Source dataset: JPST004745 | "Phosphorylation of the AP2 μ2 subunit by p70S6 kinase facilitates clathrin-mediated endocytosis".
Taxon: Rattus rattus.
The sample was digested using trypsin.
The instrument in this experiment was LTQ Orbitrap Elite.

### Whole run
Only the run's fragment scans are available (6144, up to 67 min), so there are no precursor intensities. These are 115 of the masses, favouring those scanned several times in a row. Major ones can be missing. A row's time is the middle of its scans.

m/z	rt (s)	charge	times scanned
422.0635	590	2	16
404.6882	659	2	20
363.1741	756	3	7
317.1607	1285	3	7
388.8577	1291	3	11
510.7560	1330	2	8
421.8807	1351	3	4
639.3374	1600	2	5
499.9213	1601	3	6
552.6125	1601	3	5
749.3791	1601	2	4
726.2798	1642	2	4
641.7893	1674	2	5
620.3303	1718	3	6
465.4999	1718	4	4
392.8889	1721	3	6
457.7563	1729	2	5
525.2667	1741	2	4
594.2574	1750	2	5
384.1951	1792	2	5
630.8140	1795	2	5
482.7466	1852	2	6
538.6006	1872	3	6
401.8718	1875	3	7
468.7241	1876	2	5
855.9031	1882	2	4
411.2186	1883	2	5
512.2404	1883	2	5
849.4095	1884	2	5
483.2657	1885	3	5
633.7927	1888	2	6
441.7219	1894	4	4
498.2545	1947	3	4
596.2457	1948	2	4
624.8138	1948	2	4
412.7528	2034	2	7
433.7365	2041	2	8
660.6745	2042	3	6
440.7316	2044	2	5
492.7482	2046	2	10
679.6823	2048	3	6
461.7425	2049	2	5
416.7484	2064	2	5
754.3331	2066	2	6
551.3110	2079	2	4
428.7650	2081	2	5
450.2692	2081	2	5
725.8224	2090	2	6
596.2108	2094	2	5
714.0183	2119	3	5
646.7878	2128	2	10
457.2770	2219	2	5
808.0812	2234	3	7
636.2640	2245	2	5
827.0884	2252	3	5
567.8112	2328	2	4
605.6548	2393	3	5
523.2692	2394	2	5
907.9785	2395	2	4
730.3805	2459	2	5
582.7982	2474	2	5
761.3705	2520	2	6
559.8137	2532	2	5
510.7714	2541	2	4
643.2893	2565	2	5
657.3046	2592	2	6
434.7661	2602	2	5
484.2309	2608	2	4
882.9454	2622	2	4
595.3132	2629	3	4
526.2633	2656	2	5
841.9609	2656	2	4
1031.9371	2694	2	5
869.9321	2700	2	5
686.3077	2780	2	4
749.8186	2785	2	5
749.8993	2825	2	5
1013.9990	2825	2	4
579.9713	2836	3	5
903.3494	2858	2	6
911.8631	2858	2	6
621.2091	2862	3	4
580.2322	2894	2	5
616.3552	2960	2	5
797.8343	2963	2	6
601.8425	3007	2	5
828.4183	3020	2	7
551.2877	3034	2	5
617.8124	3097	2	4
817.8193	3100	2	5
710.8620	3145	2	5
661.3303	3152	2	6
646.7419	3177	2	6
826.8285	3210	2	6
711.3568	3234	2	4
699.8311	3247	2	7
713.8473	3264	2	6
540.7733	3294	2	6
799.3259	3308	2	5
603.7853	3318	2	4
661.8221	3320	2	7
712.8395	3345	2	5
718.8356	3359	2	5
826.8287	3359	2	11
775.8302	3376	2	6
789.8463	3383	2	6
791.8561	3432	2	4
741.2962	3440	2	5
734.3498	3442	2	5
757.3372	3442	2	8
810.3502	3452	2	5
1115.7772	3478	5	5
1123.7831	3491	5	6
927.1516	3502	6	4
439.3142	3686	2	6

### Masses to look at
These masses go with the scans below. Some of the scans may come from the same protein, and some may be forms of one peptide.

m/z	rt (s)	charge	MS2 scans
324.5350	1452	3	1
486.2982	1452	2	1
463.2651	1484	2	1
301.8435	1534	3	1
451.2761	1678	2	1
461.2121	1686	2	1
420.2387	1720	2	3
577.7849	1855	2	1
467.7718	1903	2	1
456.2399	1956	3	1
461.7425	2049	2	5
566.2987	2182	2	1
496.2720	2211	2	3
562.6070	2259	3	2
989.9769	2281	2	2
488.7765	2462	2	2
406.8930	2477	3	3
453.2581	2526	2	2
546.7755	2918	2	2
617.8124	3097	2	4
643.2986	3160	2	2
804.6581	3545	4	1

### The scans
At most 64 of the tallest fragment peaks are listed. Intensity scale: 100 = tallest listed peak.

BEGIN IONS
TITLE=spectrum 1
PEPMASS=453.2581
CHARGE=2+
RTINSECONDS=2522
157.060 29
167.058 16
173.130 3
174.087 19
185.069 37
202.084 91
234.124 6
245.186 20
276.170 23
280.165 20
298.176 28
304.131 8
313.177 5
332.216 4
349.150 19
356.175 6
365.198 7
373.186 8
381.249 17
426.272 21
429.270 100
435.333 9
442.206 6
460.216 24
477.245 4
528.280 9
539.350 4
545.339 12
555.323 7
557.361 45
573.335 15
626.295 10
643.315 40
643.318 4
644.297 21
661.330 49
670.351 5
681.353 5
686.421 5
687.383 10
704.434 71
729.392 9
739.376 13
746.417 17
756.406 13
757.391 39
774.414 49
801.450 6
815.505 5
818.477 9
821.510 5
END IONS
Marked peaks:
a2: 174.087
b2: 202.084
y2: 245.186
FK internal: 276.170
PSL-H2O internal: 280.165
PSL internal: 298.176
y3: 332.216
b3: 349.150
KPSL internal: 426.272
y4: 429.270
b4-NH3: 460.216
b4: 477.245
y5-H2O: 539.350
y5: 557.361
b6-H2O: 643.318
b6-NH3: 644.297
b6: 661.330
y6-H2O: 686.421
y6: 704.434
a7: 746.417
b7-H2O: 756.406
b7-NH3: 757.391
b7: 774.414
y7-NH3: 801.450
y7: 818.477
Likeliest peptide: SNFKPSLL
How sure: firm
From: AP-2 complex subunit mu (Ap2m1, P84092, Rattus norvegicus)

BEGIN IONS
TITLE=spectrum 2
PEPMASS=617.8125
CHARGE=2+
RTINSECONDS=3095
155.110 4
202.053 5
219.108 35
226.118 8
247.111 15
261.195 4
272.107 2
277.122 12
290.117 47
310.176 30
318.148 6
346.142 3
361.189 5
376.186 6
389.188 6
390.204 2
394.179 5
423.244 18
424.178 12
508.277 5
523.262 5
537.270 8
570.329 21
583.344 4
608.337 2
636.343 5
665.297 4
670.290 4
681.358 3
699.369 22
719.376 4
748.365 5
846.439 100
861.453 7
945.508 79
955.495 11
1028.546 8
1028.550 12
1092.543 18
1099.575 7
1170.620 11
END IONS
Marked peaks:
b3-CH4SO: 226.118
M(ox)V internal: 247.111
b3-H2O: 272.107
b3: 290.117
y2: 310.176
AM(ox)V internal: 318.148
a4: 361.189
VFE internal: 376.186
b4: 389.188
EFL internal: 390.204
M(ox)VF internal: 394.179
FEFL internal: 537.270
y4: 570.329
b6: 665.297
y5-H2O: 681.358
y5: 699.369
b7-CH4SO: 748.365
y6: 846.439
b8-CH4SO: 861.453
y7: 945.508
y8-CH4SO: 1028.546
y8: 1092.543
y9-CH4SO: 1099.575
Likeliest peptide: AAM(ox)VFEFLYK
How sure: firm
From: AP-2 complex subunit mu (Ap2m1, P84092, Rattus norvegicus)

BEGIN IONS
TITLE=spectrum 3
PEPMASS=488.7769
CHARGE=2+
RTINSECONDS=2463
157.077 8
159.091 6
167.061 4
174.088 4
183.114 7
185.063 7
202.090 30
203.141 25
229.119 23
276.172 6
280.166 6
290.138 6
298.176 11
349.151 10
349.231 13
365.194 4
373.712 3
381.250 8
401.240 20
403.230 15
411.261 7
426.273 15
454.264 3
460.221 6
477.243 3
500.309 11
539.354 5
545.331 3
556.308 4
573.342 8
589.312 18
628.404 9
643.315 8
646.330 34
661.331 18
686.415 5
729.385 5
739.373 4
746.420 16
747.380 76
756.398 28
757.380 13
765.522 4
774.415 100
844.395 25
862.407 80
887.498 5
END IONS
Relative to scan 1, the neutral mass is about 71.04 Da heavier. Recurring here: that scan's b3, b4, b6 and b7. Shifted by that mass: scan 1's y4 to 500.309 (y5 here), y5 to 628.404 (y6 here).
Marked peaks:
a2: 174.088
y2: 203.141
PSL-H2O internal: 280.166
PSL internal: 298.176
b3: 349.151
PSLL internal: 411.261
KPSL internal: 426.273
b4-NH3: 460.221
b4: 477.243
y5: 500.309
y6: 628.404
b6-H2O: 643.315
b6: 661.331
a7: 746.420
b7-H2O: 756.398
b7: 774.415
b8: 887.498
Likeliest peptide: SNFKPSLLA
How sure: firm
From: AP-2 complex subunit mu (Ap2m1, P84092, Rattus norvegicus)

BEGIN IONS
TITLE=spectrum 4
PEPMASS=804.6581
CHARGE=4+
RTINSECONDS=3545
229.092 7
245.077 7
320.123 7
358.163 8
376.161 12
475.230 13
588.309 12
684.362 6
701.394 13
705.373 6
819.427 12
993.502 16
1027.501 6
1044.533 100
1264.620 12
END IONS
Marked peaks:
b2: 229.092
DE internal: 245.077
DFG internal: 320.123
LDE internal: 358.163
b3: 376.161
b4: 475.230
b5: 588.309
b6-NH3: 684.362
b6: 701.394
y7: 705.373
y8: 819.427
b8: 993.502
y10-NH3: 1027.501
y10: 1044.533
y12: 1264.620
Likeliest peptide: NNFVLIYELLDEILDFGYPQNSETGALK
How sure: good
From: AP-2 complex subunit mu (Ap2m1, P84092, Rattus norvegicus)

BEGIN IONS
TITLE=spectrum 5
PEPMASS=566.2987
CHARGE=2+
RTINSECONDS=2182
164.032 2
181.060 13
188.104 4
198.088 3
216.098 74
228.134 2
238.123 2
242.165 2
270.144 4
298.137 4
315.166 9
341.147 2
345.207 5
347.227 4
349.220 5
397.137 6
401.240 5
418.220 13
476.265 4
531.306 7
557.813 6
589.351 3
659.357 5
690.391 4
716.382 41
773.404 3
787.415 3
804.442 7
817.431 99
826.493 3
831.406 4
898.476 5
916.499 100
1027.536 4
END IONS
Marked peaks:
a2: 188.104
b2-H2O: 198.088
b2: 216.098
QV internal: 228.134
b3-NH3: 298.137
b3: 315.166
y3: 418.220
y4: 531.306
y5: 659.357
y6: 716.382
y7: 817.431
y8: 916.499
y9-NH3: 1027.536
Likeliest peptide: SQVTGQIGWR
How sure: firm
From: AP-2 complex subunit mu (Ap2m1, P84092, Rattus norvegicus)

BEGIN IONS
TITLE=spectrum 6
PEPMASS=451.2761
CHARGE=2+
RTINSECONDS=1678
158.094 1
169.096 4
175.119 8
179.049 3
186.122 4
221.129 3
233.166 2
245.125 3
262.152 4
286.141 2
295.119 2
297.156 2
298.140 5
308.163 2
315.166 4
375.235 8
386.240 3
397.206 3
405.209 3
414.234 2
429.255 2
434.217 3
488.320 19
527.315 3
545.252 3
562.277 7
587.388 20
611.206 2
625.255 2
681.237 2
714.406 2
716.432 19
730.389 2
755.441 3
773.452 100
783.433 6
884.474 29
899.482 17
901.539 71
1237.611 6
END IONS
Marked peaks:
y1-NH3: 158.094
b2-NH3: 169.096
y1: 175.119
b2: 186.122
y2-NH3: 245.125
y2: 262.152
GEV internal: 286.141
b3-H2O: 297.156
b3-NH3: 298.140
b3: 315.166
y3: 375.235
a4: 386.240
b4-NH3: 397.206
b4: 414.234
y4: 488.320
b5: 527.315
y5: 587.388
y6: 716.432
y7-H2O: 755.441
y7: 773.452
p: 901.539
Likeliest peptide: KGEVLISR
How sure: firm
From: AP-2 complex subunit mu (Ap2m1, P84092, Rattus norvegicus)

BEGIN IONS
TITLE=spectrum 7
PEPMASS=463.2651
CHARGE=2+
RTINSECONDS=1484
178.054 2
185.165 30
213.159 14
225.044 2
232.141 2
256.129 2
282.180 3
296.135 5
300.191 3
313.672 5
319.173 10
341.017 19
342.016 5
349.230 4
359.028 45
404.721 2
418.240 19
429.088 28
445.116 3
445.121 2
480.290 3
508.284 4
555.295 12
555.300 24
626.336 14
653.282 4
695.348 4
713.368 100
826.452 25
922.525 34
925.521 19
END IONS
Marked peaks:
a2: 185.165
b2: 213.159
y2: 232.141
b3-H2O: 282.180
SAH internal: 296.135
b3: 300.191
y6++: 313.672
y3: 319.173
y8-H2O++: 404.721
y4: 418.240
a5: 480.290
b5: 508.284
y5: 555.300
y6: 626.336
y7: 713.368
y8: 826.452
p: 925.521
Likeliest peptide: VLSAHVSGR
How sure: firm
From: AP-2 complex subunit mu (Ap2m1, P84092, Rattus norvegicus)

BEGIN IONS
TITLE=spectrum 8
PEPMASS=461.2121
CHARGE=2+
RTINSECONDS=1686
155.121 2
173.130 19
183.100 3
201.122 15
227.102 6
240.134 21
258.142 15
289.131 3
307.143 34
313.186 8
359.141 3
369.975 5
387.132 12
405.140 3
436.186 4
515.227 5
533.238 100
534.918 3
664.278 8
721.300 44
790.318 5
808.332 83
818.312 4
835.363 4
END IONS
Marked peaks:
a2: 173.130
b2: 201.122
PE internal: 227.102
b3-H2O: 240.134
b3: 258.142
y2-H2O: 289.131
y2: 307.143
PEC(cam) internal: 387.132
y3: 436.186
y4-H2O: 515.227
y4: 533.238
y5: 664.278
y6: 721.300
y7-H2O: 790.318
y7: 808.332
Likeliest peptide: LSGMPEC(cam)K
How sure: firm
From: AP-2 complex subunit mu (Ap2m1, P84092, Rattus norvegicus)

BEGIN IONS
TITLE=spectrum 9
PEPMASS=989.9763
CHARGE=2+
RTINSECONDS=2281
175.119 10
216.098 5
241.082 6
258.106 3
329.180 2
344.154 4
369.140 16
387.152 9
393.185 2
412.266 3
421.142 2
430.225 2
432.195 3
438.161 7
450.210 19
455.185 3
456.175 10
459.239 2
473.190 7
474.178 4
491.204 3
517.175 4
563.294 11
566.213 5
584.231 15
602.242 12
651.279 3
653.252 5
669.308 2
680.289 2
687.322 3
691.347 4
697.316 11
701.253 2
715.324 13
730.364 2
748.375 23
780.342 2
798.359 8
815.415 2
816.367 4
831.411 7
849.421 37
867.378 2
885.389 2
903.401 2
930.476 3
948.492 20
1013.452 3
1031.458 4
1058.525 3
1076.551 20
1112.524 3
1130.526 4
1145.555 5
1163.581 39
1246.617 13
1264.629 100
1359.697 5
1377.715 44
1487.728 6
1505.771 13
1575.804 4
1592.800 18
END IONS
Marked peaks:
y1: 175.119
QS internal: 216.098
b2-H2O: 241.082
SQI internal: 329.180
QSQ internal: 344.154
b3-H2O: 369.140
b3: 387.152
y2: 393.185
y3: 450.210
b4-H2O: 456.175
b4: 474.178
y4: 563.294
b5-H2O: 584.231
b5: 602.242
y5: 691.347
b6-H2O: 697.316
b6: 715.324
y6: 748.375
b7-H2O: 798.359
b7: 816.367
y7-H2O: 831.411
y7: 849.421
b8-H2O: 885.389
b8: 903.401
y8-H2O: 930.476
y8: 948.492
b9-H2O: 1013.452
b9: 1031.458
y9-H2O: 1058.525
y9: 1076.551
b10-H2O: 1112.524
b10: 1130.526
y10-H2O: 1145.555
y10: 1163.581
y11-H2O: 1246.617
y11: 1264.629
y12-H2O: 1359.697
y12: 1377.715
y13: 1505.771
y14: 1592.800
Likeliest peptide: EEQSQITSQVTGQIGW(diox)R
How sure: good
From: AP-2 complex subunit mu (Ap2m1, P84092, Rattus norvegicus)

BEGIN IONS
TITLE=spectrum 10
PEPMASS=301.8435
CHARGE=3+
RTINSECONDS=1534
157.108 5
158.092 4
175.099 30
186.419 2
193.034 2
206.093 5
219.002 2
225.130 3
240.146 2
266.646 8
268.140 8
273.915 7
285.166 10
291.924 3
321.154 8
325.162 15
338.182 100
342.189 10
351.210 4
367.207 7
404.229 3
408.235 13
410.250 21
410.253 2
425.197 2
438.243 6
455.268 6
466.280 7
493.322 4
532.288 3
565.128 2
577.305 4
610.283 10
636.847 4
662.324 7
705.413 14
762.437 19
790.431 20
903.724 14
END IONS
Marked peaks:
y1-H2O: 157.108
y1-NH3: 158.092
y3-NH3++: 225.130
a2: 240.146
b2: 268.140
y2-NH3: 321.154
b3: 325.162
y2: 338.182
a4: 410.250
b4: 438.243
y3: 466.280
Likeliest peptide: RE(-h2o)GIKYR
How sure: good
From: AP-2 complex subunit mu (Ap2m1, P84092, Rattus norvegicus)

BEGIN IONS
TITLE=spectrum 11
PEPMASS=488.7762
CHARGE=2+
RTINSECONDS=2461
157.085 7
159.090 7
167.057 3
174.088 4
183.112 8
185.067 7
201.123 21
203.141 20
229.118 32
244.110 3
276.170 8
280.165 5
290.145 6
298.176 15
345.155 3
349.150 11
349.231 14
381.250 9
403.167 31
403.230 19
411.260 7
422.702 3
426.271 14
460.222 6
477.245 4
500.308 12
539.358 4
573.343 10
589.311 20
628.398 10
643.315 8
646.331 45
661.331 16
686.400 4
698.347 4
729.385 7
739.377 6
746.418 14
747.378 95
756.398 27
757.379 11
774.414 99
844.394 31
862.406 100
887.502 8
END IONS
Same precursor as scan 3 and at about the same time. The peaks in common include that scan's b3, b4, b6, b7, b8, y2, y5 and y6.
Marked peaks:
a2: 174.088
y2: 203.141
PSL-H2O internal: 280.165
PSL internal: 298.176
b3: 349.150
PSLL internal: 411.260
KPSL internal: 426.271
b4-NH3: 460.222
b4: 477.245
y5: 500.308
y6: 628.398
b6-H2O: 643.315
b6: 661.331
a7: 746.418
b7-H2O: 756.398
b7-NH3: 757.379
b7: 774.414
b8: 887.502
Likeliest peptide: SNFKPSLLA
How sure: firm
From: AP-2 complex subunit mu (Ap2m1, P84092, Rattus norvegicus)

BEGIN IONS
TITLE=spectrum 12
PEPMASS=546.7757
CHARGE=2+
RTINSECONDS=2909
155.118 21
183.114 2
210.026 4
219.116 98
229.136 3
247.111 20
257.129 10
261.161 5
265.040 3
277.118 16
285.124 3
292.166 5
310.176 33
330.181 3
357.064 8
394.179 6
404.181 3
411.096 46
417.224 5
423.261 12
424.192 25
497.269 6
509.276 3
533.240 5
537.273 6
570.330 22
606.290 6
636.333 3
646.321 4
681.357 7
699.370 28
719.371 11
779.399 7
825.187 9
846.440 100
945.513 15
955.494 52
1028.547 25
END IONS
Against scan 2, this peptide measures about 142.07 Da lighter. Shared peaks include that scan's y2, y4, y5, y6 and y7. Shifted by that mass: that scan's b4 to 247.111 (b2 here).
Marked peaks:
b2-CH4SO: 183.114
a2: 219.116
b2: 247.111
FL internal: 261.161
FE internal: 277.118
y2-H2O: 292.166
y2: 310.176
b3-CH4SO: 330.181
b3: 394.179
y3: 423.261
FEFL internal: 537.273
y4: 570.330
b5-CH4SO: 606.290
y5-H2O: 681.357
y5: 699.370
y6: 846.440
y7: 945.513
Likeliest peptide: M(ox)VFEFLYK
How sure: firm
From: AP-2 complex subunit mu (Ap2m1, P84092, Rattus norvegicus)

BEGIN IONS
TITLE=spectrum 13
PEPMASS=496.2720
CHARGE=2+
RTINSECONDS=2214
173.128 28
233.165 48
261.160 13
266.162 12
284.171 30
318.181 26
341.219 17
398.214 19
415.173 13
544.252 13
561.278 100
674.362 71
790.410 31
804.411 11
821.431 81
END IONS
Marked peaks:
LF-CO internal: 233.165
LF internal: 261.160
y2-H2O: 266.162
y2: 284.171
b3: 318.181
y3: 398.214
YNH internal: 415.173
y4-NH3: 544.252
y4: 561.278
y5: 674.362
y6-NH3: 804.411
y6: 821.431
Likeliest peptide: GLFIYNHK
How sure: firm
From: AP-2 complex subunit mu (Ap2m1, P84092, Rattus norvegicus)

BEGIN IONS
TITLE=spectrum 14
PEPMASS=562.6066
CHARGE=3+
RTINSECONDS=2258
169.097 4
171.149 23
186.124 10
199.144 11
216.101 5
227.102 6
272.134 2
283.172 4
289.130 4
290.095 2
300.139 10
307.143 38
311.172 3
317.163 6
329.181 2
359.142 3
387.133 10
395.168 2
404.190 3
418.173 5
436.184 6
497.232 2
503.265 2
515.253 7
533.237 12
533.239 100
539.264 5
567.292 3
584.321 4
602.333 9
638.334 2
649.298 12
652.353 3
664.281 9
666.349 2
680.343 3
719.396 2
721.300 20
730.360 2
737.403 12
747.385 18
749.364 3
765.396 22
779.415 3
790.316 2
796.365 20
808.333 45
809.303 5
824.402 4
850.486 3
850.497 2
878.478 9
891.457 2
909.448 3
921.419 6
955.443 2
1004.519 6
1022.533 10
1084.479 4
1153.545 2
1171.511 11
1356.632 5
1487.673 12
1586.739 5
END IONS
Against scan 8, the neutral mass is about 764.39 Da heavier. The peaks in common include that scan's y2, y3, y4, y5, y6 and y7. Moved by the same mass: scan 8's b3 to 1022.533 (b9 here).
Marked peaks:
a2: 171.149
b2: 199.144
PE internal: 227.102
y2: 307.143
MK(cam) internal: 317.163
PEC(cam) internal: 387.133
y3-H2O: 418.173
y3: 436.184
VMK(cam)S internal: 503.265
y4: 533.239
b5-H2O: 584.321
b5: 602.333
y5: 664.281
y6: 721.300
a6: 737.403
b6-H2O: 747.385
b6: 765.396
y7-H2O: 790.316
y7: 808.333
a7: 850.486
b7: 878.478
y8: 921.419
b9-H2O: 1004.519
b9: 1022.533
y9: 1084.479
y10: 1171.511
y11: 1356.632
y12: 1487.673
y13: 1586.739
Likeliest peptide: VVMK(cam)SYLSGMPEC(cam)K
How sure: good
From: AP-2 complex subunit mu (Ap2m1, P84092, Rattus norvegicus)

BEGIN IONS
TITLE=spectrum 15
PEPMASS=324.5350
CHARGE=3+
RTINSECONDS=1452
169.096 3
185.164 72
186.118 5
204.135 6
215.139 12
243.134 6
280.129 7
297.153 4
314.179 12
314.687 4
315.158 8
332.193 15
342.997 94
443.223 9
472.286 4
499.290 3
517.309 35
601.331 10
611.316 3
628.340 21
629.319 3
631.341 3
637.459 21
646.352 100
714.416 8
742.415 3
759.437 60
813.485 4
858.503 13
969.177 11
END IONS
Marked peaks:
a2: 185.164
y2: 204.135
IE-CO internal: 215.139
IE internal: 243.134
y3: 332.193
EK(cam)Q internal: 443.223
y4: 517.309
y5-H2O: 628.340
y5-NH3: 629.319
y5: 646.352
y6-NH3: 742.415
y6: 759.437
y7: 858.503
Likeliest peptide: IVIEK(cam)QGK
How sure: fair
From: AP-2 complex subunit mu (Ap2m1, P84092, Rattus norvegicus), if the peptide is right

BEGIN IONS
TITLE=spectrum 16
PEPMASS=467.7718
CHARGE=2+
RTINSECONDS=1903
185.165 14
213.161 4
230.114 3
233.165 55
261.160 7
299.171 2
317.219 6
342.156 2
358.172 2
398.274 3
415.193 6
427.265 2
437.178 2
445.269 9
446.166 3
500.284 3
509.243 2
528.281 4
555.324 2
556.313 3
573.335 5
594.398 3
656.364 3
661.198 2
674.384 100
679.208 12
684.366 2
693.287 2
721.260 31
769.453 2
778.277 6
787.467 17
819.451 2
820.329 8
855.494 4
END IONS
Marked peaks:
TQ internal: 230.114
a2: 233.165
b2: 261.160
QGI internal: 299.171
y3: 317.219
TQQ internal: 358.172
TQQG internal: 415.193
y4-H2O: 427.265
y5-NH3: 556.313
y5: 573.335
y6: 674.384
y7-H2O: 769.453
y7: 787.467
Likeliest peptide: FITQQGIK
How sure: firm
From: AP-2 complex subunit mu (Ap2m1, P84092, Rattus norvegicus)

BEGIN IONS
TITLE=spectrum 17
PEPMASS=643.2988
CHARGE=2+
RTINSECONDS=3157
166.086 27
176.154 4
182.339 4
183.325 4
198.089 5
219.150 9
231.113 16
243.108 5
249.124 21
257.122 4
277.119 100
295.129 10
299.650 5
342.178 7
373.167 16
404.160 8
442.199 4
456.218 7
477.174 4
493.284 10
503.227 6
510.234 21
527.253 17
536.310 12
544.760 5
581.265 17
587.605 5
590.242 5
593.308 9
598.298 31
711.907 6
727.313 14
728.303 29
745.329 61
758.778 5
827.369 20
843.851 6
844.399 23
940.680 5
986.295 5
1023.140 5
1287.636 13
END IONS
Marked peaks:
y1: 166.086
b2: 243.108
NAA internal: 257.122
y2-H2O: 277.119
y2: 295.129
b3: 342.178
NAAM(ox) internal: 404.160
y3: 442.199
b4: 456.218
b5-NH3: 510.234
b5: 527.253
b6-NH3: 581.265
b6: 598.298
b7-H2O: 727.313
b7-NH3: 728.303
b7: 745.329
b8-NH3: 827.369
b8: 844.399
Likeliest peptide: QNVNAAM(ox)VFEF
How sure: firm
From: AP-2 complex subunit mu (Ap2m1, P84092, Rattus norvegicus)

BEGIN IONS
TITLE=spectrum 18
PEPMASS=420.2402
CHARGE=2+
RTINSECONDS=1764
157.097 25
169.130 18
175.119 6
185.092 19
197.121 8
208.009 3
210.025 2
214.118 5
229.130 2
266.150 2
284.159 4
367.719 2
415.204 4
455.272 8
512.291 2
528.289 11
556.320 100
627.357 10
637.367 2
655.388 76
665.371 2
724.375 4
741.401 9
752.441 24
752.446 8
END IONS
Marked peaks:
a2: 157.097
y1: 175.119
b2: 185.092
y2-NH3: 229.130
b3-H2O: 266.150
b3: 284.159
y7-H2O++: 367.719
y4-H2O: 455.272
y5: 556.320
y6: 655.388
y7: 752.441
Likeliest peptide: SPVT(-h2o)NIAR
How sure: speculative
From: AP-2 complex subunit mu (Ap2m1, P84092, Rattus norvegicus), if the peptide is right

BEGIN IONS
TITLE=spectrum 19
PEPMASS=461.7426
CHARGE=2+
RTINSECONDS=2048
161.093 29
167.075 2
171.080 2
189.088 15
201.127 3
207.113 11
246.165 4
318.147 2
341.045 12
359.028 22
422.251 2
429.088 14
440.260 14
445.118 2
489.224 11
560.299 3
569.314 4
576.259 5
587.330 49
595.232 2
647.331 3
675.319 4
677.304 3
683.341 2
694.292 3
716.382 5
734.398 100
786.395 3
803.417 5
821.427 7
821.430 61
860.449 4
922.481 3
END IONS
Marked peaks:
a2: 161.093
b2: 189.088
b3-H2O: 318.147
y3-H2O: 422.251
y3: 440.260
FFH(cam) internal: 489.224
SFFH(cam) internal: 576.259
y4: 587.330
b5: 677.304
y5: 734.398
y6-H2O: 803.417
y6: 821.430
p: 922.481
Likeliest peptide: TSFFH(cam)VK
How sure: good
From: AP-2 complex subunit mu (Ap2m1, P84092, Rattus norvegicus)

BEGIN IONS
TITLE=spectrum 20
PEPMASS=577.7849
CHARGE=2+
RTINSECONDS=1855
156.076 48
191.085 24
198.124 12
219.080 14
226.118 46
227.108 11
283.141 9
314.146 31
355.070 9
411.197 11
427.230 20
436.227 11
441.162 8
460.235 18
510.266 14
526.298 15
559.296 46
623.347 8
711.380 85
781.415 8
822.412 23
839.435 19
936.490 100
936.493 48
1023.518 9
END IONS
Marked peaks:
y1: 156.076
a2: 191.085
PQ-CO internal: 198.124
b2: 219.080
PQ internal: 226.118
PQG internal: 283.141
y3: 314.146
PQGQ internal: 411.197
y4: 427.230
y9-NH3++: 460.235
PQGQV internal: 510.266
y5: 526.298
PQGQVL internal: 623.347
y7: 711.380
y8-NH3: 822.412
y8: 839.435
y9: 936.490
y10: 1023.518
Likeliest peptide: MSPQGQVLSAH
How sure: firm
From: AP-2 complex subunit mu (Ap2m1, P84092, Rattus norvegicus)

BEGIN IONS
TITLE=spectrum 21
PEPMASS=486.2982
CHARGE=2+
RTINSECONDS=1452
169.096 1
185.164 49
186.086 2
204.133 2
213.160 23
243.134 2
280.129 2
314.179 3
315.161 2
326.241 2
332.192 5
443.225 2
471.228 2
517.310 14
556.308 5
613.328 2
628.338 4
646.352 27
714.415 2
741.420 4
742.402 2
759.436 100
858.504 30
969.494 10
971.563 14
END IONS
Marked peaks:
a2: 185.164
QG internal: 186.086
y2: 204.133
b2: 213.160
IE internal: 243.134
b3: 326.241
y3: 332.192
EK(cam)Q internal: 443.225
y4: 517.310
IEK(cam)Q internal: 556.308
y5-H2O: 628.338
y5: 646.352
y6-H2O: 741.420
y6-NH3: 742.402
y6: 759.436
y7: 858.504
Likeliest peptide: IVIEK(cam)QGK
How sure: fair
From: AP-2 complex subunit mu (Ap2m1, P84092, Rattus norvegicus), if the peptide is right

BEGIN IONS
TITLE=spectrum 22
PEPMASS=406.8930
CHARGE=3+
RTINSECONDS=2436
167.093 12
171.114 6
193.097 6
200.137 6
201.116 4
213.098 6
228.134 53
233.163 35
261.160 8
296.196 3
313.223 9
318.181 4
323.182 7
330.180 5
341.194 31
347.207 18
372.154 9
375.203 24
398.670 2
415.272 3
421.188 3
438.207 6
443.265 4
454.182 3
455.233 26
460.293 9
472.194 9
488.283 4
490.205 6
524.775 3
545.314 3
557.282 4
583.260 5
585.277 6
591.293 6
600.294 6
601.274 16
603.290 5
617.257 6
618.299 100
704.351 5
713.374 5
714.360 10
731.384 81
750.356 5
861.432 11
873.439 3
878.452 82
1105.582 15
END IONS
Marked peaks:
b2: 171.114
a3: 200.137
b3: 228.134
LF-CO internal: 233.163
LF internal: 261.160
GLF internal: 318.181
y2-H2O: 323.182
y2: 341.194
GGLF internal: 375.203
y3-NH3: 438.207
y3: 455.233
a5: 460.293
YNH(cam) internal: 472.194
b5: 488.283
y8++: 524.775
IYNH(cam) internal: 585.277
y4-NH3: 601.274
y4: 618.299
y5-NH3: 714.360
y5: 731.384
y6-NH3: 861.432
y6: 878.452
y9: 1105.582
Likeliest peptide: IGGLFIYNH(cam)K
How sure: fair
From: AP-2 complex subunit mu (Ap2m1, P84092, Rattus norvegicus), if the peptide is right

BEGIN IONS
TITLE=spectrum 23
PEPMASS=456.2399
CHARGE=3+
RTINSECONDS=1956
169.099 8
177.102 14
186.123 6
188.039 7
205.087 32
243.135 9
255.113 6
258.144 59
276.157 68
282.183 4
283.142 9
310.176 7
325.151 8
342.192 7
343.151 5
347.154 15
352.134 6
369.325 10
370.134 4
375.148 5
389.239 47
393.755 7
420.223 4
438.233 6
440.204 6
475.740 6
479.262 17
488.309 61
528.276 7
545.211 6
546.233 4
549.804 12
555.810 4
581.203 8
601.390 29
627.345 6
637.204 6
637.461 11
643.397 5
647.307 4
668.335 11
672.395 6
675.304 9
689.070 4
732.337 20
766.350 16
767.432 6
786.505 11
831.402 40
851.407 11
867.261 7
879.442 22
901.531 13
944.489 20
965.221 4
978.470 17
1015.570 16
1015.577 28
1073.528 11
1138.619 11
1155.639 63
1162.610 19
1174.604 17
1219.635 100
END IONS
Marked peaks:
a2: 177.102
IE internal: 243.135
y2-H2O: 258.144
y2: 276.157
b3: 352.134
b6-NH3++: 375.148
y3: 389.239
y6++: 393.755
b7++: 440.204
y4: 488.309
NDK(cam)I internal: 528.276
b5: 581.203
y5: 601.390
y6: 786.505
y7: 901.531
b8: 978.470
y8: 1015.577
b9-H2O: 1073.528
y10-CH4SO: 1155.639
y9: 1162.610
y10: 1219.635
Likeliest peptide: FGM(ox)NDK(cam)IVIEK
How sure: good
From: AP-2 complex subunit mu (Ap2m1, P84092, Rattus norvegicus)

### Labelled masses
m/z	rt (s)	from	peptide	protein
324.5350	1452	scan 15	IVIEK(cam)QGK (uncertain)	Ap2m1, if the peptide is right
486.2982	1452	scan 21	IVIEK(cam)QGK (uncertain)	Ap2m1, if the peptide is right
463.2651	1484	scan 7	VLSAHVSGR	Ap2m1
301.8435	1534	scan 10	RE(-h2o)GIKYR	Ap2m1
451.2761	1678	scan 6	KGEVLISR	Ap2m1
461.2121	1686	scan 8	LSGMPEC(cam)K	Ap2m1
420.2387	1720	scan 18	SPVT(-h2o)NIAR (only a guess)	Ap2m1, if the peptide is right
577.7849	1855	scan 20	MSPQGQVLSAH	Ap2m1
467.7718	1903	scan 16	FITQQGIK	Ap2m1
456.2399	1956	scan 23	FGM(ox)NDK(cam)IVIEK	Ap2m1
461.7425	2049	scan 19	TSFFH(cam)VK	Ap2m1
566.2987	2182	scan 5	SQVTGQIGWR	Ap2m1
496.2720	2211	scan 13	GLFIYNHK	Ap2m1
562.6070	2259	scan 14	VVMK(cam)SYLSGMPEC(cam)K	Ap2m1
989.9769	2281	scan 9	EEQSQITSQVTGQIGW(diox)R	Ap2m1
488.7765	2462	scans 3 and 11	SNFKPSLLA	Ap2m1
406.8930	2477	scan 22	IGGLFIYNH(cam)K (uncertain)	Ap2m1, if the peptide is right
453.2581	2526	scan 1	SNFKPSLL	Ap2m1
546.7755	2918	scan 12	M(ox)VFEFLYK	Ap2m1
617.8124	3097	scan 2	AAM(ox)VFEFLYK	Ap2m1
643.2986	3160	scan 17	QNVNAAM(ox)VFEF	Ap2m1
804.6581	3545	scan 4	NNFVLIYELLDEILDFGYPQNSETGALK	Ap2m1

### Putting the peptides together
- Scans 1, 2, 3, 4, 5, 6, 7, 8, 9, 10, 11, 12, 13, 14, 16, 17, 19, 20 and 23: 18 peptides of AP-2 complex subunit mu (Ap2m1, P84092, Rattus norvegicus). These scans cover residues 4-18, 53-59, 71-84, 103-130, 132-139, 146-169, 185-224 and 309-317 of its 435 residues. Scans 15, 18, 21 and 22 may belong here too.